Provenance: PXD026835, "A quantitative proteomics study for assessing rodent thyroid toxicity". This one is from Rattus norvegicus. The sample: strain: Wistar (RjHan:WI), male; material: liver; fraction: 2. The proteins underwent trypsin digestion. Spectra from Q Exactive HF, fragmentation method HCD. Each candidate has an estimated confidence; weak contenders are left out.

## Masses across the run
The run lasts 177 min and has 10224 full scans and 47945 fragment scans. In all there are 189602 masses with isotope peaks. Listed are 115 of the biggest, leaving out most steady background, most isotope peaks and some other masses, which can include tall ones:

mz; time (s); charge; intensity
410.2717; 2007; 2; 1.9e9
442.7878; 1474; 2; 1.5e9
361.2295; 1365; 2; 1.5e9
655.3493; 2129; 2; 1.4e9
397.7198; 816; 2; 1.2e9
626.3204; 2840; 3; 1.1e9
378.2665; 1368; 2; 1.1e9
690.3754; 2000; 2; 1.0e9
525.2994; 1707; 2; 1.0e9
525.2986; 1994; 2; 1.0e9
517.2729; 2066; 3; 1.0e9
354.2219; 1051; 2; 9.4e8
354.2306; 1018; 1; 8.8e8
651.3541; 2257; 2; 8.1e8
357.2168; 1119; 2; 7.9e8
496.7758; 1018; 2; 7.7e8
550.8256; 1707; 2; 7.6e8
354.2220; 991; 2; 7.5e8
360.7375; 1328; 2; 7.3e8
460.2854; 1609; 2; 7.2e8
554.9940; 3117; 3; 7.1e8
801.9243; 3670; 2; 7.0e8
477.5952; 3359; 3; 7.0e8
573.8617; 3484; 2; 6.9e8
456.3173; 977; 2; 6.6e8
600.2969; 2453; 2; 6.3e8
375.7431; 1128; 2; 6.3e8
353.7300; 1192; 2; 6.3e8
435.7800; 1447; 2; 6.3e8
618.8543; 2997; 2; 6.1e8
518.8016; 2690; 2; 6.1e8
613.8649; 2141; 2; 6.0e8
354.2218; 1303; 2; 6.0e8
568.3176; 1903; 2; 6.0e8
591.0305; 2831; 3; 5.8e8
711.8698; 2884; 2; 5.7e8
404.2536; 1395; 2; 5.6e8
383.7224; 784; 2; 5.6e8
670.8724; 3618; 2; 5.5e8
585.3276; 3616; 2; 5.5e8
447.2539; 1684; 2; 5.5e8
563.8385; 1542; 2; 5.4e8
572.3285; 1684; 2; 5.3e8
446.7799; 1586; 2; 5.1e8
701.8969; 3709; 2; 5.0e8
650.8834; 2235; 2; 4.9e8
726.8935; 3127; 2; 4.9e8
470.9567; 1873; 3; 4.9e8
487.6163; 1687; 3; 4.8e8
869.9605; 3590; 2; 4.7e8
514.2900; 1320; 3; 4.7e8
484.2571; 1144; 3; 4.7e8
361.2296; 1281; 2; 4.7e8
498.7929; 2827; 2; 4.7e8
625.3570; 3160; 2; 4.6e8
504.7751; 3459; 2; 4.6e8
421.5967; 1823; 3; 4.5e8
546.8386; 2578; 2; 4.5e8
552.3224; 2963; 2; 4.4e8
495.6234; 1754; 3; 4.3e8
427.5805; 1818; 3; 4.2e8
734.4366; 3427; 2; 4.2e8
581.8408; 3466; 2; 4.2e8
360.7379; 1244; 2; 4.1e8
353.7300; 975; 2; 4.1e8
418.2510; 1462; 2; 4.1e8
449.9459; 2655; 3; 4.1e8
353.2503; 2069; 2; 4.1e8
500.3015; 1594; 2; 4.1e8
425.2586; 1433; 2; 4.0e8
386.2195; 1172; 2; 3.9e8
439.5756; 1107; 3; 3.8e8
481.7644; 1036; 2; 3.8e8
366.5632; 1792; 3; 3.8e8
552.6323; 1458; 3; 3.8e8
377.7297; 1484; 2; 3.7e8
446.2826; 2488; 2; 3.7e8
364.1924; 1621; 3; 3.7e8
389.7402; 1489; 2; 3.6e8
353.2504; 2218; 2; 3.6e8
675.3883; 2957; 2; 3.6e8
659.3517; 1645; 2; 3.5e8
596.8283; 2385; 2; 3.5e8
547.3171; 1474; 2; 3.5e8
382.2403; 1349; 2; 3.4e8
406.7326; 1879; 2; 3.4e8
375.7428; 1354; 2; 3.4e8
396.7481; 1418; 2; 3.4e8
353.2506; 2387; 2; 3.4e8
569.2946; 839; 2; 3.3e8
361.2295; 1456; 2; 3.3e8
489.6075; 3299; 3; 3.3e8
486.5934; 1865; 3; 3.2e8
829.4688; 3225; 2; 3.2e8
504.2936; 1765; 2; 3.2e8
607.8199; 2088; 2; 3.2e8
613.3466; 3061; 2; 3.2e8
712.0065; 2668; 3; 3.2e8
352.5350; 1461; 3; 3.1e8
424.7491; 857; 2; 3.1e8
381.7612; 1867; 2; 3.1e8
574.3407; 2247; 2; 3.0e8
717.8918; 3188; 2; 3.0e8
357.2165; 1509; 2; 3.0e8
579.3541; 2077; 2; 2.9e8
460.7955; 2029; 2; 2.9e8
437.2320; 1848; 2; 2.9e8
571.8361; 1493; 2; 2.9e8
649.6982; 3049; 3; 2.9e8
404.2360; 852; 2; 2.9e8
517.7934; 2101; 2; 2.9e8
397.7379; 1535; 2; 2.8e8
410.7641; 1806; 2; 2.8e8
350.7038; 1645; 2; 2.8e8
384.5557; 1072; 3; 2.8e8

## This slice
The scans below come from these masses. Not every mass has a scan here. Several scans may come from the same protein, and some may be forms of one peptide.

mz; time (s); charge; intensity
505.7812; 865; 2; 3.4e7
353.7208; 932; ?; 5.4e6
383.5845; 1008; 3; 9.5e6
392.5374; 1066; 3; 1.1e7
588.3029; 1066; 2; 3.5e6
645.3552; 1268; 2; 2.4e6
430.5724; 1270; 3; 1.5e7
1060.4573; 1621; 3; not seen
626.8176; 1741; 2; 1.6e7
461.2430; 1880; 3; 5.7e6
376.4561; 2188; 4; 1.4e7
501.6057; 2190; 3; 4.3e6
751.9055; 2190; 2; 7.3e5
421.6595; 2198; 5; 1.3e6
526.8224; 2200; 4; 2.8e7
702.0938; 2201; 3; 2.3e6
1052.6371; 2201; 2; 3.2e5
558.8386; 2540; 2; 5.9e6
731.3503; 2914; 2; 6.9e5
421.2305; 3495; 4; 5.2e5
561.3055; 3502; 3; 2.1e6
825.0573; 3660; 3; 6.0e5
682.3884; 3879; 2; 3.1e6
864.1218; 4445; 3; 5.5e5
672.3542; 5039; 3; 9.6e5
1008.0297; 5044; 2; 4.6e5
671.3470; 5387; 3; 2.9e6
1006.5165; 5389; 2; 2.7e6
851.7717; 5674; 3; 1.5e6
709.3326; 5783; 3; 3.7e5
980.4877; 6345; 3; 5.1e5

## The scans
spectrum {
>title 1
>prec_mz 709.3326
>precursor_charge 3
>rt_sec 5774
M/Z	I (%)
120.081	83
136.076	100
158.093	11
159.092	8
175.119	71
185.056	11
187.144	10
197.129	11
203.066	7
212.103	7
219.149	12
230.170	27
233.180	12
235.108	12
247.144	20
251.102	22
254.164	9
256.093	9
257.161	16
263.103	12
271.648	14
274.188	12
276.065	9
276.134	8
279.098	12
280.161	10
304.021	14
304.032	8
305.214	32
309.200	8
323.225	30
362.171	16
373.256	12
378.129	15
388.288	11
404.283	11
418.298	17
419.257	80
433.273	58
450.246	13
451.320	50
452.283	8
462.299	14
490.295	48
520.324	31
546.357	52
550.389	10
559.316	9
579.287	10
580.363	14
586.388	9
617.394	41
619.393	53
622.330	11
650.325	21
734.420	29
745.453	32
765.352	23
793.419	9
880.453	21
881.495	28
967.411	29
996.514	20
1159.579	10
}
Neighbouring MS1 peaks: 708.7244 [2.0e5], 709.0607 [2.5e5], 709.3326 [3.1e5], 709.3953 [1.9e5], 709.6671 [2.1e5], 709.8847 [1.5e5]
Identified fragments:
mz,ion
136.076,imm(Y)
120.081,imm(F)
419.257,b1
175.119,y1
619.393,y5
490.295,b2
305.214,whole tag
520.324,y4
734.420,y6
967.411,b6
881.495,y7
765.352,b4
251.102,int. DY-CO
650.325,b3
996.514,y8
247.144,int. VF
362.171,int. FDV
257.161,y2-NH3
378.129,int. DFD
462.299,a2
373.256,y3
235.108,int. DF-CO
263.103,int. DF
279.098,int. DY
219.149,int. VF-CO
274.188,y2
185.056,int. DS-H2O
158.093,y1-NH3
622.330,a3
1159.579,y9
276.065,int. C[Carbamidomethyl]D
203.066,int. DS
Likeliest peptide: [TMTpro]-NAC[Carbamidomethyl]DSDYDFDVFVVR
Probability correct: 99%

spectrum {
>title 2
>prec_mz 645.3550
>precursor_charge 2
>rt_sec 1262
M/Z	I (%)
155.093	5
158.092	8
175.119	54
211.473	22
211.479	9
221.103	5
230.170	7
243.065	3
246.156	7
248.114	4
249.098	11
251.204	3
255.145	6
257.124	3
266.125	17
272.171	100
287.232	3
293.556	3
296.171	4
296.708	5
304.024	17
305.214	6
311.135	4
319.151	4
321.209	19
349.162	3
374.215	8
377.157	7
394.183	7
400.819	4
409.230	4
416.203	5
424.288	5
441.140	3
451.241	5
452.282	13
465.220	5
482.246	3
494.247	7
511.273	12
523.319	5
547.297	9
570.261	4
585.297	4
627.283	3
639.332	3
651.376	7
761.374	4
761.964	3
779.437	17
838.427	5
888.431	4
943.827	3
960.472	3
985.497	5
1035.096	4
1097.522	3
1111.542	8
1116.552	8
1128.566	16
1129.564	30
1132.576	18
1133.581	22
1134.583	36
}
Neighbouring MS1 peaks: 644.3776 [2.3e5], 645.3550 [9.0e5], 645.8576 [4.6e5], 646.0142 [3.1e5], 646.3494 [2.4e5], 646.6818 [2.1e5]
Identified fragments:
mz,ion
175.119,y1
779.437,b4
452.282,b1
511.273,y4
374.215,y3
158.092,y1-NH3
246.156,y2
494.247,y4-NH3
651.376,b3
394.183,int. QQH
305.214,whole tag
523.319,b2
838.427,y7
465.220,int. AQQH
424.288,a1
639.332,y5
Likeliest peptide: [TMTpro]-FAQQHQAR
Probability correct: 99%

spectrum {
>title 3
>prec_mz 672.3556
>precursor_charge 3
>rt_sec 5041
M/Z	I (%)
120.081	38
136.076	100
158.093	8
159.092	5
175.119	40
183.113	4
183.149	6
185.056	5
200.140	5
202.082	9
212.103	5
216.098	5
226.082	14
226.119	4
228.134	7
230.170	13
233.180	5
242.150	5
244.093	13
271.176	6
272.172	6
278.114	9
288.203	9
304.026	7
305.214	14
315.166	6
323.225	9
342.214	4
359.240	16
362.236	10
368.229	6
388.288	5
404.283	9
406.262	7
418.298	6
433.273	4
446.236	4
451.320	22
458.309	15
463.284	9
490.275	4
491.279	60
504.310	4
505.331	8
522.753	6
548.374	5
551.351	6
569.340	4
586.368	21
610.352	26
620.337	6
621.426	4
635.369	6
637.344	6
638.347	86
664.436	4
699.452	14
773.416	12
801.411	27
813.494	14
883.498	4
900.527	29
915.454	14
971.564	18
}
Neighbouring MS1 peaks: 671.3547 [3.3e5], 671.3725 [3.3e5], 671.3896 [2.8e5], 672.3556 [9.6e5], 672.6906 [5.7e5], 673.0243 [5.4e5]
Identified fragments:
mz,ion
136.076,imm(Y)
638.347,b3
491.279,b2
175.119,y1
120.081,imm(F)
900.527,y8
801.411,b4
610.352,a3
586.368,y5
971.564,y9
359.240,y3
458.309,y4
305.214,whole tag
699.452,y6
915.454,b5
226.082,int. NE-H2O
813.494,y7
244.093,int. NE
773.416,a4
362.236,b1
463.284,a2
202.082,int. SN
278.114,int. YN
288.203,y2
158.093,y1-NH3
228.134,int. NL
315.166,int. SNL
620.337,b3-H2O
271.176,y2-NH3
242.150,int. LQ
216.098,int. NE-CO
200.140,int. NL-CO
569.340,y5-NH3
342.214,y3-NH3
883.498,y8-NH3
Likeliest peptide: [TMTpro]-GEFYNEASNLQVAIR
Probability correct: 99%

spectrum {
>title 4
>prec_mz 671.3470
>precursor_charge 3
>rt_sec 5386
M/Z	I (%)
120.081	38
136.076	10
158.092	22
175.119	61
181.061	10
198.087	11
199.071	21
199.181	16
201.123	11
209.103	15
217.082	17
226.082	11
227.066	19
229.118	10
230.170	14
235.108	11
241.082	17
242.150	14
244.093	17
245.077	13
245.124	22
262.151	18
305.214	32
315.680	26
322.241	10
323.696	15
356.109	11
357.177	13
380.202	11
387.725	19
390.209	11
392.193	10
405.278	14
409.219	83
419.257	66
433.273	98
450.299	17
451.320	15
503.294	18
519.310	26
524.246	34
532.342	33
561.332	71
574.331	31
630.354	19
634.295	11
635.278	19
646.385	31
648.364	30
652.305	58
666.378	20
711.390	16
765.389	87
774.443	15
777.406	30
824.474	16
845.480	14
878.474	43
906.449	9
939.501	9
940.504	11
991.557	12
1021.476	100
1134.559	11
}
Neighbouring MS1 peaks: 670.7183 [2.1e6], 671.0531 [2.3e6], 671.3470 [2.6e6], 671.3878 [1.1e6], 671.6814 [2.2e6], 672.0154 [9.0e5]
Identified fragments:
mz,ion
1021.476,b6
433.273,b1
765.389,y6
409.219,y3
561.332,b2
175.119,y1
652.305,y5
878.474,y7
120.081,imm(F)
524.246,y4
305.214,whole tag
777.406,b4
648.364,b3
158.092,y1-NH3
245.124,y2-NH3
199.071,int. SE-H2O
635.278,y5-NH3
227.066,int. ED-H2O
630.354,b3-H2O
262.151,y2
244.093,int. QD
217.082,int. SE
405.278,a1
242.150,int. LQ
245.077,int. ED
357.177,int. LQD
991.557,y8
1134.559,b7
201.123,int. DL-CO
235.108,int. FS
634.295,y5-H2O
392.193,y3-NH3
229.118,int. DL
906.449,b5
Likeliest peptide: [TMTpro]-QQSEEDLLLQDFSR
Probability correct: 99%
Looks chimeric with: [TMTpro]-NLNQALLDLHALGSAR (3+, m/z 670.72): y4 390.209, y5 503.294, b2 532.342, y6 574.331, b3 646.385, y7 711.390, b4 774.443, y8 824.474, b5 845.480, y9 939.501

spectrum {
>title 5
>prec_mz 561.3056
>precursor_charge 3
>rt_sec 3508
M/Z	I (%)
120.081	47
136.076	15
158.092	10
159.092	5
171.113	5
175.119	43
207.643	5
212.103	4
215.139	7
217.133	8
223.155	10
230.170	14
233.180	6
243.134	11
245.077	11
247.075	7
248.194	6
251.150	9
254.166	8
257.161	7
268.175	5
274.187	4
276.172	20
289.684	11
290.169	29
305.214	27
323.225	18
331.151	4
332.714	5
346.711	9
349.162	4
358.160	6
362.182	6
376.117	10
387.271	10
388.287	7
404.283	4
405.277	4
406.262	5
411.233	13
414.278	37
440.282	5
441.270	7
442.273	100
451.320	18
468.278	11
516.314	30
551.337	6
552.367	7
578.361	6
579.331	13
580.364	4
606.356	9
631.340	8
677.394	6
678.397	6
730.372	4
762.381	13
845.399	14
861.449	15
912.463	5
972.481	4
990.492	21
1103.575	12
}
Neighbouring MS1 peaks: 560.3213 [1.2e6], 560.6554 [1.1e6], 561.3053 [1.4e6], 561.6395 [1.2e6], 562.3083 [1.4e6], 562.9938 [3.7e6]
Identified fragments:
mz,ion
442.273,b1
175.119,y1
414.278,a1
516.314,y4
290.169,b2^2+
305.214,whole tag
990.492,y8
861.449,y7
762.381,y6
411.233,b4^2+
579.331,b2
1103.575,y9
243.134,int. LE
245.077,int. DE
158.092,y1-NH3
223.155,int. HL-CO
376.117,int. MDE
387.271,y3
251.150,int. HL
346.711,b3^2+
631.340,y5
215.139,int. LE-CO
247.075,int. MD
257.161,y2-NH3
551.337,a2
358.160,int. DEL
972.481,y8-H2O
274.187,y2
Likeliest peptide: [TMTpro]-HHLEVMDELVR
Probability correct: 99%

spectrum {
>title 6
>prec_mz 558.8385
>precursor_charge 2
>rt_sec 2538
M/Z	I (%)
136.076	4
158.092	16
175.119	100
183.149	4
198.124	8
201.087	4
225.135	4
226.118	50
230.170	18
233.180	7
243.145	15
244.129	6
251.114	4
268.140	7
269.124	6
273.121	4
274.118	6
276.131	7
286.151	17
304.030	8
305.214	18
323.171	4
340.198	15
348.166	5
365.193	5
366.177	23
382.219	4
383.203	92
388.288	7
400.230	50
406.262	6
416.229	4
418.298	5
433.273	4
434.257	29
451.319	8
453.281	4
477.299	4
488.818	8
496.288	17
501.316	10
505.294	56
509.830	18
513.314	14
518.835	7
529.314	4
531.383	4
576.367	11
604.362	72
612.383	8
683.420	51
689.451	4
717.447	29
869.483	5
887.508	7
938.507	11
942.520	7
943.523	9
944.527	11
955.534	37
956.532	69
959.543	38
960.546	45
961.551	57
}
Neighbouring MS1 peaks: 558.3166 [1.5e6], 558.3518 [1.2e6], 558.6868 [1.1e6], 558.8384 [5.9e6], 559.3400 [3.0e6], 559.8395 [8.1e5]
Identified fragments:
mz,ion
175.119,y1
383.203,y3-NH3
604.362,b3
505.294,b2
683.420,y6
226.118,int. PQ
400.230,y3
717.447,b4
434.257,b1
305.214,whole tag
496.288,y4-NH3
286.151,y2-NH3
158.092,y1-NH3
513.314,y4
576.367,a3
198.124,int. PQ-CO
612.383,y5
406.262,a1
382.219,y3-H2O
689.451,a4
477.299,a2
Likeliest peptide: [TMTpro]-EAVLPQR
Probability correct: 99%

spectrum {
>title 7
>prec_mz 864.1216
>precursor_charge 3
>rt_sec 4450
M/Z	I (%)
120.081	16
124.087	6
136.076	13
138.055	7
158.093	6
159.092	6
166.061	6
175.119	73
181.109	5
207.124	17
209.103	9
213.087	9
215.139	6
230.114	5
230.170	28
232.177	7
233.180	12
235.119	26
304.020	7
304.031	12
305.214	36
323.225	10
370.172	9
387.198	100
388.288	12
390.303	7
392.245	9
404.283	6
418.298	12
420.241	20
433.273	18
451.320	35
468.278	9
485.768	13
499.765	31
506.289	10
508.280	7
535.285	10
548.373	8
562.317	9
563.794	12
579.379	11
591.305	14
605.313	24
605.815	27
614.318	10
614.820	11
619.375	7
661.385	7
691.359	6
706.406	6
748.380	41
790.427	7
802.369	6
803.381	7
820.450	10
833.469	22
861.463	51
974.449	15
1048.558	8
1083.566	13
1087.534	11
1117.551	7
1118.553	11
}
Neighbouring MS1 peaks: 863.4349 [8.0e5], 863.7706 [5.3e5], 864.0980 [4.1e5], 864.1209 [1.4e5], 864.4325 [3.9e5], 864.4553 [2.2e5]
Identified fragments:
mz,ion
175.119,y1
305.214,whole tag
120.081,imm(F)
506.289,b2
820.450,b5
392.245,b1
1048.558,b7
619.375,b3
158.093,y1-NH3
706.406,b4
Likeliest peptide: [TMTpro]-SNLSNIDFQMAAEEEK[TMTpro]R
Probability correct: 90%

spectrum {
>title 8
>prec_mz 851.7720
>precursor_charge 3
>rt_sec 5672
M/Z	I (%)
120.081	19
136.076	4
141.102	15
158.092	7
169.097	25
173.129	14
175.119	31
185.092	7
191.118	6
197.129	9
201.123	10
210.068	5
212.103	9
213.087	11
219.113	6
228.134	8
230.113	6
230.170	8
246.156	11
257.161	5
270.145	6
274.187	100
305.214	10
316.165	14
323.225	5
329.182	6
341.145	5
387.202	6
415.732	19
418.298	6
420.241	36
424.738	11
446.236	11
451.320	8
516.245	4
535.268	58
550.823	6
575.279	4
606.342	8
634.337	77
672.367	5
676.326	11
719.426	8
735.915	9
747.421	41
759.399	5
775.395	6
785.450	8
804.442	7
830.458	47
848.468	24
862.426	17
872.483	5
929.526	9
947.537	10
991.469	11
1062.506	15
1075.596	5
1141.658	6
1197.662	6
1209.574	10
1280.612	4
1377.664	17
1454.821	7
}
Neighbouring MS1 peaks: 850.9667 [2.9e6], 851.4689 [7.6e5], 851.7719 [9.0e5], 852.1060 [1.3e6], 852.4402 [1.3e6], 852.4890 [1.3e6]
Identified fragments:
mz,ion
274.187,y2
634.337,b3
535.268,b2
830.458,b5-H2O
747.421,b4
420.241,b1
175.119,y1
169.097,int. PA
848.468,b5
120.081,imm(F)
1377.664,y13
862.426,y8
1062.506,y10
141.102,int. PA-CO
316.165,int. PAF
173.129,int. TV-CO
991.469,y9
676.326,y6
446.236,y4
947.537,b6
305.214,whole tag
1209.574,y11
201.123,int. TV
929.526,b6-H2O
212.103,int. QT-H2O
228.134,int. VQ
606.342,a3
719.426,a4
158.092,y1-NH3
270.145,int. TPA
230.113,int. QT
387.202,int. PAFA
775.395,y7
191.118,int. AF-CO
219.113,int. AF
329.182,int. TVQ
257.161,y2-NH3
1075.596,b7
575.279,y5
1280.612,y12
516.245,int. PAFAE
Likeliest peptide: [TMTpro]-N[Deamidated]DVITVQTPAFAESVTEGDVR
Probability correct: 99%

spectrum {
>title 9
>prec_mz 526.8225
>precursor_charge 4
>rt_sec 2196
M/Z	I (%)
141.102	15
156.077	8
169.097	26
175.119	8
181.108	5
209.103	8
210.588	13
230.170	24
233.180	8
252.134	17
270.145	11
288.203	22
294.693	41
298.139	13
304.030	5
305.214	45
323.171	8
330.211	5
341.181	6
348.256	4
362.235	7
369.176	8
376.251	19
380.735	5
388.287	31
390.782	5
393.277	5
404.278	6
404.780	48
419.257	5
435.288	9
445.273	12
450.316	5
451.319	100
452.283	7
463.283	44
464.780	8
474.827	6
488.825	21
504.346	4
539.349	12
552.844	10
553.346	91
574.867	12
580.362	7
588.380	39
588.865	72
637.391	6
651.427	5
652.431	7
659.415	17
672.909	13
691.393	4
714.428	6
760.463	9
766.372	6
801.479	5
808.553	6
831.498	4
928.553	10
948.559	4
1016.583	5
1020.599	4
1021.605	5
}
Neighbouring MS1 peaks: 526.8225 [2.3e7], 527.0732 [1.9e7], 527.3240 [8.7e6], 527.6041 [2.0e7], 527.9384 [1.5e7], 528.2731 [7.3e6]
Identified fragments:
mz,ion
451.319,y1
553.346,b5^2+
588.865,b6^2+
404.780,b2^2+
305.214,whole tag
294.693,y2^2+
588.380,y2
169.097,int. PA
488.825,b4^2+
376.251,b1
659.415,y3
252.134,int. PAT-H2O
141.102,int. PA-CO
672.909,b8^2+
298.139,int. PAE
270.145,int. PAT
928.553,y6
760.463,y4
209.103,int. AH
464.780,y6^2+
369.176,int. PAEA
637.391,b7^2+
714.428,b9-H2O^2+
808.553,b2
341.181,int. APAT
380.735,y4^2+
330.211,y3^2+
181.108,int. AH-CO
348.256,a1
831.498,y5
Likeliest peptide: [TMTpro]-AK[TMTpro]PAEAPATAHK[TMTpro]
Probability correct: 99%

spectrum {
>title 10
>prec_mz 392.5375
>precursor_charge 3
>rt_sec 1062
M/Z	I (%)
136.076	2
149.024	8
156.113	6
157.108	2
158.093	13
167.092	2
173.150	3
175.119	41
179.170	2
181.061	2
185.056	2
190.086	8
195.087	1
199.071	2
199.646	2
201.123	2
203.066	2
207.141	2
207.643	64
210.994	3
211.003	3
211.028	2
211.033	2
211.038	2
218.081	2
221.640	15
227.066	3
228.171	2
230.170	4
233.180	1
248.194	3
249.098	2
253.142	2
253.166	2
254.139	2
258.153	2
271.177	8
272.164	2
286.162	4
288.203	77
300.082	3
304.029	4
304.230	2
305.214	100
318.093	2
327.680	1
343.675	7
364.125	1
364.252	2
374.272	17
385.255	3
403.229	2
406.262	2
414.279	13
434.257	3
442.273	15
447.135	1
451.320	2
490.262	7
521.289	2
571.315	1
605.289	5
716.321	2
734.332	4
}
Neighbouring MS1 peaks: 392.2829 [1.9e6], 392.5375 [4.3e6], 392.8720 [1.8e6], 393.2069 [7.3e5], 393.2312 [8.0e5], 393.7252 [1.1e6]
Identified fragments:
mz,ion
305.214,whole tag
288.203,y2
175.119,y1
442.273,b1
221.640,b1^2+
158.093,y1-NH3
414.279,a1
271.177,y2-NH3
490.262,y4
343.675,b3^2+
605.289,y5
286.162,b2^2+
734.332,y6
300.082,int. DSD-H2O
318.093,int. DSD
203.066,int. DS
157.108,y1-H2O
403.229,y3
716.321,y6-H2O
185.056,int. DS-H2O
447.135,int. EDSD
571.315,b2
Likeliest peptide: [TMTpro]-HEDSDIR
Probability correct: 99%

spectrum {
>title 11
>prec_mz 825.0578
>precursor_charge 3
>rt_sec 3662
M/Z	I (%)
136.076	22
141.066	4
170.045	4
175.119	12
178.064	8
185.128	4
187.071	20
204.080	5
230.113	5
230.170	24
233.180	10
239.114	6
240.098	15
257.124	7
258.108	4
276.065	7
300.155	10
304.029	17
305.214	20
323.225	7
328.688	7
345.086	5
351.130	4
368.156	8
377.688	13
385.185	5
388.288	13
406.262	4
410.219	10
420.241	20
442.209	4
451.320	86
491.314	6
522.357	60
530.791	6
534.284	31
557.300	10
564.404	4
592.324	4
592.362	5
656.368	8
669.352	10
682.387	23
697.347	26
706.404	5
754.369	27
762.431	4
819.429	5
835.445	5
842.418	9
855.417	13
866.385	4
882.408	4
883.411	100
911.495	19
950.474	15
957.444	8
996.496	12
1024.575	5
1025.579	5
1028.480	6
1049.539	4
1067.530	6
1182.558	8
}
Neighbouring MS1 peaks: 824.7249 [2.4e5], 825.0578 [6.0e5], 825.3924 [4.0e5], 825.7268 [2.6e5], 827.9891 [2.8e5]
Identified fragments: -
Likeliest peptide: not identified

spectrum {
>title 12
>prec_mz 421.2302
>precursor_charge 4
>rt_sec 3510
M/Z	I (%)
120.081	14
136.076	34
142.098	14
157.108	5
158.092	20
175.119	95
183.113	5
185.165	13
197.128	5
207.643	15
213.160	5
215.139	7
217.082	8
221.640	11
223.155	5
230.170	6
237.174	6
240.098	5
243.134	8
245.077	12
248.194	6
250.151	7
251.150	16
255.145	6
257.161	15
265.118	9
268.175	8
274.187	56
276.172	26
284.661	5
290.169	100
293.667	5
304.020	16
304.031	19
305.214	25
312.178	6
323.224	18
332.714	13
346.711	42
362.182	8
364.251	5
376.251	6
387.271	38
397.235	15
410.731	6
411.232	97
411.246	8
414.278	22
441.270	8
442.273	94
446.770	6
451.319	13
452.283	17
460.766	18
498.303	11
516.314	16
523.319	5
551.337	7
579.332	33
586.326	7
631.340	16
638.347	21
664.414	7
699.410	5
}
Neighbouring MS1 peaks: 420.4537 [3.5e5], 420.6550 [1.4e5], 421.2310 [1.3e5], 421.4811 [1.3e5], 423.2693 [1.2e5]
The same neutral mass as scan 5, at another charge and at about the same time. The peaks in common include scan 5's b2^2+, b3^2+, b4^2+, y1, y2, y3, y4 and y5.
Identified fragments:
mz,ion
290.169,b2^2+
411.232,b4^2+
175.119,y1
442.273,b1
274.187,y2
346.711,b3^2+
387.271,y3
579.332,b2
305.214,whole tag
414.278,a1
158.092,y1-NH3
460.766,b5^2+
631.340,y5
516.314,y4
251.150,int. HL
257.161,y2-NH3
185.165,int. LV-CO
245.077,int. DE
498.303,y4-H2O
221.640,b1^2+
217.082,int. DE-CO
243.134,int. LE
551.337,a2
664.414,a3
215.139,int. LE-CO
157.108,y1-H2O
213.160,int. LV
223.155,int. HL-CO
Likeliest peptide: [TMTpro]-HHLEVMDELVR
Probability correct: 99%

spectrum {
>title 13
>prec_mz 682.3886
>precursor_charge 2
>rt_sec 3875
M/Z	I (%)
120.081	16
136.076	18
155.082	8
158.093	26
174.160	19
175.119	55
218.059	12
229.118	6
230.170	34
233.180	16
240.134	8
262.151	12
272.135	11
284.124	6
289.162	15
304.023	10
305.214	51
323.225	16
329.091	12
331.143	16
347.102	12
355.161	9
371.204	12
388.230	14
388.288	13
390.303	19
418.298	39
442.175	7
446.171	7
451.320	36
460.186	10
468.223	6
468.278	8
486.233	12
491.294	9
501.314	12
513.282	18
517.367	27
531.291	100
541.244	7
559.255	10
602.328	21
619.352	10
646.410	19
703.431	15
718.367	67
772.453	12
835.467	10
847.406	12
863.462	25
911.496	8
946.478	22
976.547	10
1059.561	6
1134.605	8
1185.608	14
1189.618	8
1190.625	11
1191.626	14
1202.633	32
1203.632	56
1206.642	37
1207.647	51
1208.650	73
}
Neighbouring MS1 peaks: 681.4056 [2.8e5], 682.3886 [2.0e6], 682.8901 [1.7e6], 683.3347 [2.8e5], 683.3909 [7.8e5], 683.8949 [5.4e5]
Identified fragments:
mz,ion
718.367,y7
175.119,y1
305.214,whole tag
418.298,b1
517.367,b2
158.093,y1-NH3
863.462,b5
946.478,y9
390.303,a1
646.410,b3
331.143,int. GC[Carbamidomethyl]L
703.431,b4
289.162,y3
388.230,y4
347.102,int. EGC[Carbamidomethyl]
847.406,y8
329.091,int. EGC[Carbamidomethyl]-H2O
371.204,y4-NH3
501.314,y5
272.135,y3-NH3
976.547,b6
835.467,a5
460.186,int. EGC[Carbamidomethyl]L
446.171,int. VEGC[Carbamidomethyl]
Likeliest peptide: [TMTpro]-LVEGC[Carbamidomethyl]LVGGR
Probability correct: 99%

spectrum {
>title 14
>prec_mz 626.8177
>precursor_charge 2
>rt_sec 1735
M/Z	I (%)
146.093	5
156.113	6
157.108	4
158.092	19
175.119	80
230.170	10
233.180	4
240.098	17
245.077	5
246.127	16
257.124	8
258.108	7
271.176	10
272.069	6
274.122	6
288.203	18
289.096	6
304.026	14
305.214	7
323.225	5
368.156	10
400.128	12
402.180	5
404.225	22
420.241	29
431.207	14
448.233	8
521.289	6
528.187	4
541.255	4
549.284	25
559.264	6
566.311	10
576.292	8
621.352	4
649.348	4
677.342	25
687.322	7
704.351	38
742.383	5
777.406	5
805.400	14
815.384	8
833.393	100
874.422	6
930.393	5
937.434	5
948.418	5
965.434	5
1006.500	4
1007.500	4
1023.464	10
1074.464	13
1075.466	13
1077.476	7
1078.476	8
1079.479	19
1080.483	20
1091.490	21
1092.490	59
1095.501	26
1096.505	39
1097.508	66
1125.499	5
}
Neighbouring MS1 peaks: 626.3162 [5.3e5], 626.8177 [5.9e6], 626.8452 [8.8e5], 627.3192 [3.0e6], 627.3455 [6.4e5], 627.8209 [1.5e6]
Identified fragments:
mz,ion
833.393,y6
175.119,y1
704.351,y5
420.241,b1
549.284,b2
677.342,b3
158.092,y1-NH3
288.203,y2
240.098,int. EQ-H2O
246.127,int. C[Carbamidomethyl]L-CO
805.400,b4
431.207,y3-NH3
271.176,y2-NH3
576.292,y4
257.124,int. QQ
815.384,y6-H2O
448.233,y3
258.108,int. EQ
687.322,y5-NH3
305.214,whole tag
274.122,int. C[Carbamidomethyl]L
559.264,y4-NH3
289.096,int. QC[Carbamidomethyl]
521.289,a2
777.406,a4
965.434,b5
402.180,int. QC[Carbamidomethyl]L
937.434,a5
649.348,a3
157.108,y1-H2O
Likeliest peptide: [TMTpro]-DEQQC[Carbamidomethyl]LR
Probability correct: 99%

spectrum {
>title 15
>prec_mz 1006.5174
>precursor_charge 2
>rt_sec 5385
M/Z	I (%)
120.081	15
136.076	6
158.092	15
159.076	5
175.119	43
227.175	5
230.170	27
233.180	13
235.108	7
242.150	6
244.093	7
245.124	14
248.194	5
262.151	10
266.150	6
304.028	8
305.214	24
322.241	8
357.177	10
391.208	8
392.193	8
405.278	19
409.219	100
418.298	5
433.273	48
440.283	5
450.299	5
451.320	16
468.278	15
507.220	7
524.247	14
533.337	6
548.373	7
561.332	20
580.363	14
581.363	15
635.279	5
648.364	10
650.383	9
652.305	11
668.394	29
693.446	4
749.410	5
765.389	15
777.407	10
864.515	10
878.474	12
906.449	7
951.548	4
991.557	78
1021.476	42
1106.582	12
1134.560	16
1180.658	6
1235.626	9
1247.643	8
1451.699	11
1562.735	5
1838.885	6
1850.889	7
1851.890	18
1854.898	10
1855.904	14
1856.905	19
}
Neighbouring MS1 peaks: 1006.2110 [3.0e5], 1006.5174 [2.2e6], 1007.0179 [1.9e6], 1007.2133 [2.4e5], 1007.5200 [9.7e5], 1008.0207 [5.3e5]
The same neutral mass as scan 4, in a different charge state and at about the same time. Shared peaks include that scan's y1, y2, y3, y4, y5, y6, y7 and y8.
Identified fragments:
mz,ion
409.219,y3
991.557,y8
433.273,b1
175.119,y1
1021.476,b6
305.214,whole tag
561.332,b2
405.278,a1
1134.560,b7
765.389,y6
158.092,y1-NH3
120.081,imm(F)
245.124,y2-NH3
524.247,y4
1106.582,y9
878.474,y7
652.305,y5
1451.699,y12
357.177,int. LQD
648.364,b3
262.151,y2
777.407,b4
1235.626,y10
392.193,y3-NH3
1247.643,b8
391.208,y3-H2O
507.220,y4-NH3
906.449,b5
244.093,int. QD
235.108,int. FS
533.337,a2
242.150,int. LQ
1562.735,y13-NH3
227.175,int. LL
635.279,y5-NH3
749.410,a4
Likeliest peptide: [TMTpro]-QQSEEDLLLQDFSR
Probability correct: 99%

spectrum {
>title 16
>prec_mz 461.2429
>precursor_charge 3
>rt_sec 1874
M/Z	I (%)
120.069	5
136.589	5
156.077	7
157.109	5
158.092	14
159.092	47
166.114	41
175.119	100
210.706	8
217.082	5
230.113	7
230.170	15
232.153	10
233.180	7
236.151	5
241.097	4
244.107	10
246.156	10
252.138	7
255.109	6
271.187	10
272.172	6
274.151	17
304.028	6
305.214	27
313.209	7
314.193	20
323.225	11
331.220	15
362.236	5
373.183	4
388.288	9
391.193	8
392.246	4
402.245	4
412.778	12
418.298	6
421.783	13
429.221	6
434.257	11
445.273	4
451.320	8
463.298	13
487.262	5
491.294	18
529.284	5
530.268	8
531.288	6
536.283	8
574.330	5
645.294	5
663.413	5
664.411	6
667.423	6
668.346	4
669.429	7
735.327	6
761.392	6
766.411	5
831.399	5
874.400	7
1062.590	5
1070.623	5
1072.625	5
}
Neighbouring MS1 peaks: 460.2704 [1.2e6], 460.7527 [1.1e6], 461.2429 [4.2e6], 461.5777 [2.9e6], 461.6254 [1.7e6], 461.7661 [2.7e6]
Identified fragments:
mz,ion
175.119,y1
159.092,imm(W)
166.114,y2^2+
305.214,whole tag
314.193,y2-NH3
491.294,b1
274.151,y4^2+
331.220,y2
158.092,y1-NH3
463.298,a1
530.268,y4-NH3
874.400,y7-NH3
313.209,y2-H2O
230.113,int. TQ
429.221,y3-NH3
529.284,y4-H2O
157.109,y1-H2O
645.294,y5-NH3
217.082,int. DT
574.330,b2-H2O
373.183,int. TDR
Likeliest peptide: [TMTpro]-WTQDTDRR
Probability correct: 99%

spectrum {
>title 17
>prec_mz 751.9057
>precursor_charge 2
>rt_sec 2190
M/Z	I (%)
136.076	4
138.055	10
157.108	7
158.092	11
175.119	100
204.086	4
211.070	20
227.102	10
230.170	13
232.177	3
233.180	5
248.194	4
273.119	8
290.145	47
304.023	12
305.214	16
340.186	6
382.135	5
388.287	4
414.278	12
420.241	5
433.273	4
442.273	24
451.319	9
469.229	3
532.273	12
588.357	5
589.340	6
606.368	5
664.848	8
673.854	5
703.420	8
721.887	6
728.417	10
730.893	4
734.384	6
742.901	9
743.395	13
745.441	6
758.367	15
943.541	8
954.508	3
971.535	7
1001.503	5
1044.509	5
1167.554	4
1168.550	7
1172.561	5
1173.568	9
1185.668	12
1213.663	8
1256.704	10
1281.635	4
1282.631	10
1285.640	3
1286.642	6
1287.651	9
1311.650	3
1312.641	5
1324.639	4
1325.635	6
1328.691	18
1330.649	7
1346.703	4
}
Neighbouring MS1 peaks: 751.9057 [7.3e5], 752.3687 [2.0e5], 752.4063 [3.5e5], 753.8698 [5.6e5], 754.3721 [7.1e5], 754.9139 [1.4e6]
Identified fragments:
mz,ion
175.119,y1
290.145,y2
442.273,b1
1328.691,b8
305.214,whole tag
758.367,y6
743.395,p-NH3^2+
414.278,a1
1185.668,a7
532.273,y4
158.092,y1-NH3
227.102,int. PE
728.417,b3-NH3
742.901,p-H2O^2+
273.119,y2-NH3
664.848,b8^2+
943.541,a5
1213.663,b7
157.108,y1-H2O
971.535,b5
745.441,b3
589.340,b2
340.186,int. PEL
1044.509,y8-NH3
469.229,int. PELE
954.508,b5-NH3
Likeliest peptide: [TMTpro]-HFRPELEDR
Probability correct: 99%

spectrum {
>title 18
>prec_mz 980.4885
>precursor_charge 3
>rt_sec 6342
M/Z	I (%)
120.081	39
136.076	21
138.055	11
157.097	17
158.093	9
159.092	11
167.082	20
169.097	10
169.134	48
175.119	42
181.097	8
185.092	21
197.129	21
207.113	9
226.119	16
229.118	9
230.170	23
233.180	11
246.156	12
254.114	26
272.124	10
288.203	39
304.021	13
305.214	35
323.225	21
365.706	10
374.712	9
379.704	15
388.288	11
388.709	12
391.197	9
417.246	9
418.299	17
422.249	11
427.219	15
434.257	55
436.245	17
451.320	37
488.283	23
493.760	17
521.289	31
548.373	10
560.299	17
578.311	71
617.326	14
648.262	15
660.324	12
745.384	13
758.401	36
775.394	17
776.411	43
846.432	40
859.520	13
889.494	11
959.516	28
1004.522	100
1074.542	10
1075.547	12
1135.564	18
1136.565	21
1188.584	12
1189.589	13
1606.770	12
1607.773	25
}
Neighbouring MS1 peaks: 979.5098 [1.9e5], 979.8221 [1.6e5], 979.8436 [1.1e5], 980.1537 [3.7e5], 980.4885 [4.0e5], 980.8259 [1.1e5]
Identified fragments:
mz,ion
1004.522,b7
578.311,b3
434.257,b1
169.134,int. PV-CO
776.411,b5
175.119,y1
846.432,y7
120.081,imm(F)
288.203,y2
758.401,b5-H2O
305.214,whole tag
521.289,b2
959.516,y8
254.114,int. PSS-H2O
1607.773,y14 isotope
488.283,y4
197.129,int. PV
1136.565,b8 isotope
185.092,int. PS
167.082,int. PS-H2O
1135.564,b8
560.299,b3-H2O
157.097,int. PS-CO
427.219,int. PTLD
648.262,int. PSSFND
617.326,y5
1189.589,y10 isotope
745.384,y6
1606.770,y14
1188.584,y10
1075.547,y9 isotope
889.494,b6
272.124,int. PSS
1074.542,y9
158.093,y1-NH3
229.118,int. LD
417.246,y3
Likeliest peptide: [TMTpro]-ESGPTLDMPVPSSFNDITQEAELR via the M+2 peak
Probability correct: 99%

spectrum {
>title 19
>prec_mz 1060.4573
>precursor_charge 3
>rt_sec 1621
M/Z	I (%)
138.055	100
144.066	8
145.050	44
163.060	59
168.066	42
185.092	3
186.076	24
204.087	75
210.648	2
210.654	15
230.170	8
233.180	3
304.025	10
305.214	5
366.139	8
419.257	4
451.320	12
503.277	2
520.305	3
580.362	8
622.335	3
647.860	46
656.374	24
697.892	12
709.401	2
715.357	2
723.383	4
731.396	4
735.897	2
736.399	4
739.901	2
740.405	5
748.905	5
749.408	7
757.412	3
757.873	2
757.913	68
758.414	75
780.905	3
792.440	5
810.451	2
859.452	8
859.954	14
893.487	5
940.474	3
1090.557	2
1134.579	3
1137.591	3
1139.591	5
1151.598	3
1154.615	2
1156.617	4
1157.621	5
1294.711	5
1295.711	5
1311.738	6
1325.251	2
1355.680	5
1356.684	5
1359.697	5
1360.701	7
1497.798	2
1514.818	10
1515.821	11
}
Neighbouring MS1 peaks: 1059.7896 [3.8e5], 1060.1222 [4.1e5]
Identified fragments: -
Likeliest peptide: no peptide assigned

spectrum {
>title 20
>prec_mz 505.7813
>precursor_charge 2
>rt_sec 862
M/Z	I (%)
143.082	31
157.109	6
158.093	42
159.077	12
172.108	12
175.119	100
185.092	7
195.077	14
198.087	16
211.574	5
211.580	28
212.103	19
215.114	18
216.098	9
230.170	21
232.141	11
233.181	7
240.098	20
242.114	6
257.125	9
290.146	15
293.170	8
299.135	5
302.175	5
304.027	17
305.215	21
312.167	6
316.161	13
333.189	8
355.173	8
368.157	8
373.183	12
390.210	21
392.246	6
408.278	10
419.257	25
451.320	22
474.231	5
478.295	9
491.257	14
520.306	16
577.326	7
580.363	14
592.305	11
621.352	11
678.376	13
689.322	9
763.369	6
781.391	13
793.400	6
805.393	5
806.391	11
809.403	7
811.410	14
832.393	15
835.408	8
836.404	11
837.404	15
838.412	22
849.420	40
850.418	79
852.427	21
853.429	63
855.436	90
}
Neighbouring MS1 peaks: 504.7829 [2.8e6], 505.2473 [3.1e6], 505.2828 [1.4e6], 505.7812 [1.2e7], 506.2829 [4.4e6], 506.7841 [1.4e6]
Identified fragments:
mz,ion
175.119,y1
158.093,y1-NH3
419.257,b1
390.210,y4
305.215,whole tag
215.114,y2-NH3
198.087,int. GTG-H2O
520.306,b2
491.257,y5
678.376,b4
316.161,y3-NH3
373.183,y4-NH3
232.141,y2
621.352,b3
592.305,y6
216.098,int. GTG
333.189,y3
157.109,y1-H2O
474.231,y5-NH3
Likeliest peptide: [TMTpro]-NTTGTGR
Probability correct: 99%

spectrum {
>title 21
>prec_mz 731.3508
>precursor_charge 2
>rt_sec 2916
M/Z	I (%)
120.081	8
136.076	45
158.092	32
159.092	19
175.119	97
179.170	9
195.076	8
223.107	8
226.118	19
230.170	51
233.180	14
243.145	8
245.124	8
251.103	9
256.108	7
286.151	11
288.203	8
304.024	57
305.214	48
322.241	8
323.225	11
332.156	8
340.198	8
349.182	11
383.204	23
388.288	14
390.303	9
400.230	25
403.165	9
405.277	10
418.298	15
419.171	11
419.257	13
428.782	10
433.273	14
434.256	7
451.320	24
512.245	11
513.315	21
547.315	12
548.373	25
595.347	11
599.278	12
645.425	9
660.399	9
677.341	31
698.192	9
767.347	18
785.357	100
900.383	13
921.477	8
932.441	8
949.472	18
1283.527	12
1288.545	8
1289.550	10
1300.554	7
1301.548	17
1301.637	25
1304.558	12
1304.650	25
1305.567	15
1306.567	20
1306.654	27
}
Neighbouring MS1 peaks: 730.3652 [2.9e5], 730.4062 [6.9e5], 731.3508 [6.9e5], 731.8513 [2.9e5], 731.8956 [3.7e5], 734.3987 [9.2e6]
Identified fragments:
mz,ion
785.357,y6
175.119,y1
305.214,whole tag
136.076,imm(Y)
158.092,y1-NH3
677.341,b3
159.092,imm(W)
767.347,y6-H2O
433.273,b1
900.383,y7
599.278,y5
512.245,y4
349.182,y3
405.277,a1
932.441,b5-H2O
332.156,y3-NH3
245.124,y2-NH3
Likeliest peptide: [TMTpro]-QEDWSYSSR
Probability correct: 99%

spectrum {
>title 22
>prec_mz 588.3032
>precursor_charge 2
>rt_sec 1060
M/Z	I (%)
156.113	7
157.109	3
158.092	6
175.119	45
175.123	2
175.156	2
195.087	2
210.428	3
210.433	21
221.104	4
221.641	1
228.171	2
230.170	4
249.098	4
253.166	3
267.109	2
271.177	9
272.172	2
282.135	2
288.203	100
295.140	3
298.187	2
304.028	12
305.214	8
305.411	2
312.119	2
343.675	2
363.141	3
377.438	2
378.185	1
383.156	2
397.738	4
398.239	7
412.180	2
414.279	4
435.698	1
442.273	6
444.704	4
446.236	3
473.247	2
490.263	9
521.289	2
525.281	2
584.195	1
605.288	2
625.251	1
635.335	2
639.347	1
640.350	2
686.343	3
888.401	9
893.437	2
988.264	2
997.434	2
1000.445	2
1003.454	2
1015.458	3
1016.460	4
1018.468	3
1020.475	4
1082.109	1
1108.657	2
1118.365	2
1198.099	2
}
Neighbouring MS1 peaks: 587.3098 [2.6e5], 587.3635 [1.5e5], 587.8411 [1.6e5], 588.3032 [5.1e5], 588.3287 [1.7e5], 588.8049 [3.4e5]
The same neutral mass as scan 10, at another charge and at about the same time. Shared peaks include scan 10's b1, y1, y2, y4 and y5.
Identified fragments:
mz,ion
288.203,y2
175.119,y1
490.263,y4
888.401,b5
271.177,y2-NH3
305.214,whole tag
158.092,y1-NH3
442.273,b1
414.279,a1
444.704,b5^2+
686.343,b3
157.109,y1-H2O
605.288,y5
435.698,b5-H2O^2+
378.185,b4-H2O^2+
Likeliest peptide: [TMTpro]-HEDSDIR
Probability correct: 95%

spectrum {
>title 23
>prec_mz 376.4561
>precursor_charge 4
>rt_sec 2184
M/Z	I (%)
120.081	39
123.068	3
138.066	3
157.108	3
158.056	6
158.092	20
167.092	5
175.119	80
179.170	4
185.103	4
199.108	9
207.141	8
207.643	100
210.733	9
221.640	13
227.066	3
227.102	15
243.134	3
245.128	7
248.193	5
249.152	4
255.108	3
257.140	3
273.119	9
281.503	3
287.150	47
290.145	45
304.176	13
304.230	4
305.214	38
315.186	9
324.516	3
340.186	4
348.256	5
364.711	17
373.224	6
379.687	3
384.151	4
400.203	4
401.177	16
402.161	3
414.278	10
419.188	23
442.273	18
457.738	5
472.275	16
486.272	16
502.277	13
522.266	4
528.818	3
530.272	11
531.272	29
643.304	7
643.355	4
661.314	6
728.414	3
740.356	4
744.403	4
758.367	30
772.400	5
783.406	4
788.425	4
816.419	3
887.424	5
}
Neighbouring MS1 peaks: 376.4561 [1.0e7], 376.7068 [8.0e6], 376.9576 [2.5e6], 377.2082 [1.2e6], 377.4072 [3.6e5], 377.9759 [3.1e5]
The same neutral mass as scan 17, in a different charge state and at about the same time. Shared peaks include scan 17's b1, y1, y2 and y6.
Identified fragments:
mz,ion
175.119,y1
290.145,y2
120.081,imm(F)
305.214,whole tag
758.367,y6
531.272,y8^2+
419.188,y3
158.092,y1-NH3
442.273,b1
364.711,b3-NH3^2+
401.177,y3-H2O
486.272,b5^2+
227.102,int. PE
221.640,b1^2+
304.176,int. FR
530.272,int. FRPE
414.278,a1
273.119,y2-NH3
199.108,int. PE-CO
643.304,y5-H2O
373.224,b3^2+
661.314,y5
457.738,y7^2+
522.266,y8-H2O^2+
740.356,y6-H2O
249.152,b3^3+
340.186,int. PEL
281.503,b4^3+
324.516,b5^3+
379.687,y6^2+
402.161,y3-NH3
243.134,int. EL
728.414,b3-NH3
157.108,y1-H2O
Likeliest peptide: [TMTpro]-HFRPELEDR
Probability correct: 99%

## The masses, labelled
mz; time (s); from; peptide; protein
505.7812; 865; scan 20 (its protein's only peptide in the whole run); [TMTpro]-NTTGTGR; Rpl37 (rests on one peptide)
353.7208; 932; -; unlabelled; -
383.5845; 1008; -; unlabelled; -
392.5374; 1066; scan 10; [TMTpro]-HEDSDIR; Gusb
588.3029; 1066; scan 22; [TMTpro]-HEDSDIR; Gusb
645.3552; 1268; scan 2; [TMTpro]-FAQQHQAR; Ndufv1
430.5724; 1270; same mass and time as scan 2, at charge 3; [TMTpro]-FAQQHQAR; Ndufv1
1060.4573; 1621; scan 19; unlabelled; -
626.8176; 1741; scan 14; [TMTpro]-DEQQC[Carbamidomethyl]LR; Tm7sf2
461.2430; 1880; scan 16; [TMTpro]-WTQDTDRR; Gusb
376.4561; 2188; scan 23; [TMTpro]-HFRPELEDR; Ndufv1
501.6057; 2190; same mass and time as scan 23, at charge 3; [TMTpro]-HFRPELEDR; Ndufv1
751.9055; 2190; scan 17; [TMTpro]-HFRPELEDR; Ndufv1
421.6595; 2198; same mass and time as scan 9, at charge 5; [TMTpro]-AK[TMTpro]PAEAPATAHK[TMTpro]; a variant or close relative of Dlst
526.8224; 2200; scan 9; [TMTpro]-AK[TMTpro]PAEAPATAHK[TMTpro]; a variant or close relative of Dlst
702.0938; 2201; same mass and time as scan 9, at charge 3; [TMTpro]-AK[TMTpro]PAEAPATAHK[TMTpro]; a variant or close relative of Dlst
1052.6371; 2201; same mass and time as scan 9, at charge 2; [TMTpro]-AK[TMTpro]PAEAPATAHK[TMTpro]; a variant or close relative of Dlst
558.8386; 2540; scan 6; [TMTpro]-EAVLPQR; Gusb
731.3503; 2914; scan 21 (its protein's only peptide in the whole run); [TMTpro]-QEDWSYSSR; Manba (rests on one peptide)
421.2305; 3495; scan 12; [TMTpro]-HHLEVMDELVR; Gusb
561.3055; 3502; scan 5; [TMTpro]-HHLEVMDELVR; Gusb
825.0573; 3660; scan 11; unlabelled; -
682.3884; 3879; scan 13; [TMTpro]-LVEGC[Carbamidomethyl]LVGGR; Ndufv1
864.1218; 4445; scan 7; [TMTpro]-SNLSNIDFQMAAEEEK[TMTpro]R; Adsl
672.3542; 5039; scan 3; [TMTpro]-GEFYNEASNLQVAIR; Ndufv1
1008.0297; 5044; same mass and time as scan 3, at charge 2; [TMTpro]-GEFYNEASNLQVAIR; Ndufv1
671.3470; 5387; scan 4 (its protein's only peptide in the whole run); [TMTpro]-QQSEEDLLLQDFSR; Ssr3 (rests on one peptide)
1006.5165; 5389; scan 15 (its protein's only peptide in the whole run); [TMTpro]-QQSEEDLLLQDFSR; Ssr3 (rests on one peptide)
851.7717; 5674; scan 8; [TMTpro]-N[Deamidated]DVITVQTPAFAESVTEGDVR; Dlst
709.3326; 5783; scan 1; [TMTpro]-NAC[Carbamidomethyl]DSDYDFDVFVVR; Ndufv1
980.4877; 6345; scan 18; [TMTpro]-ESGPTLDMPVPSSFNDITQEAELR via the M+2 peak; Gusb

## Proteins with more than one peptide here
- Scans 1, 2, 3, 13, 17 and 23: 5 peptides of NADH dehydrogenase [ubiquinone] flavoprotein 1, mitochondrial (Ndufv1, A0A8I6ALF5). These scans cover residues 138-147, 160-174, 185-199, 441-449 and 453-460 of its 464 residues.
- Scans 5, 6, 10, 12, 16, 18 and 22: 5 peptides of Beta-glucuronidase (Gusb, P06760). These scans cover residues 70-93, 104-118, 347-353 and 421-431 of its 648 residues.
- Scans 8 and 9: 2 peptides of Dihydrolipoyllysine-residue succinyltransferase component of 2-oxoglutarate dehydrogenase complex, mitochondrial (Dlst, Q01205) or of its close relatives.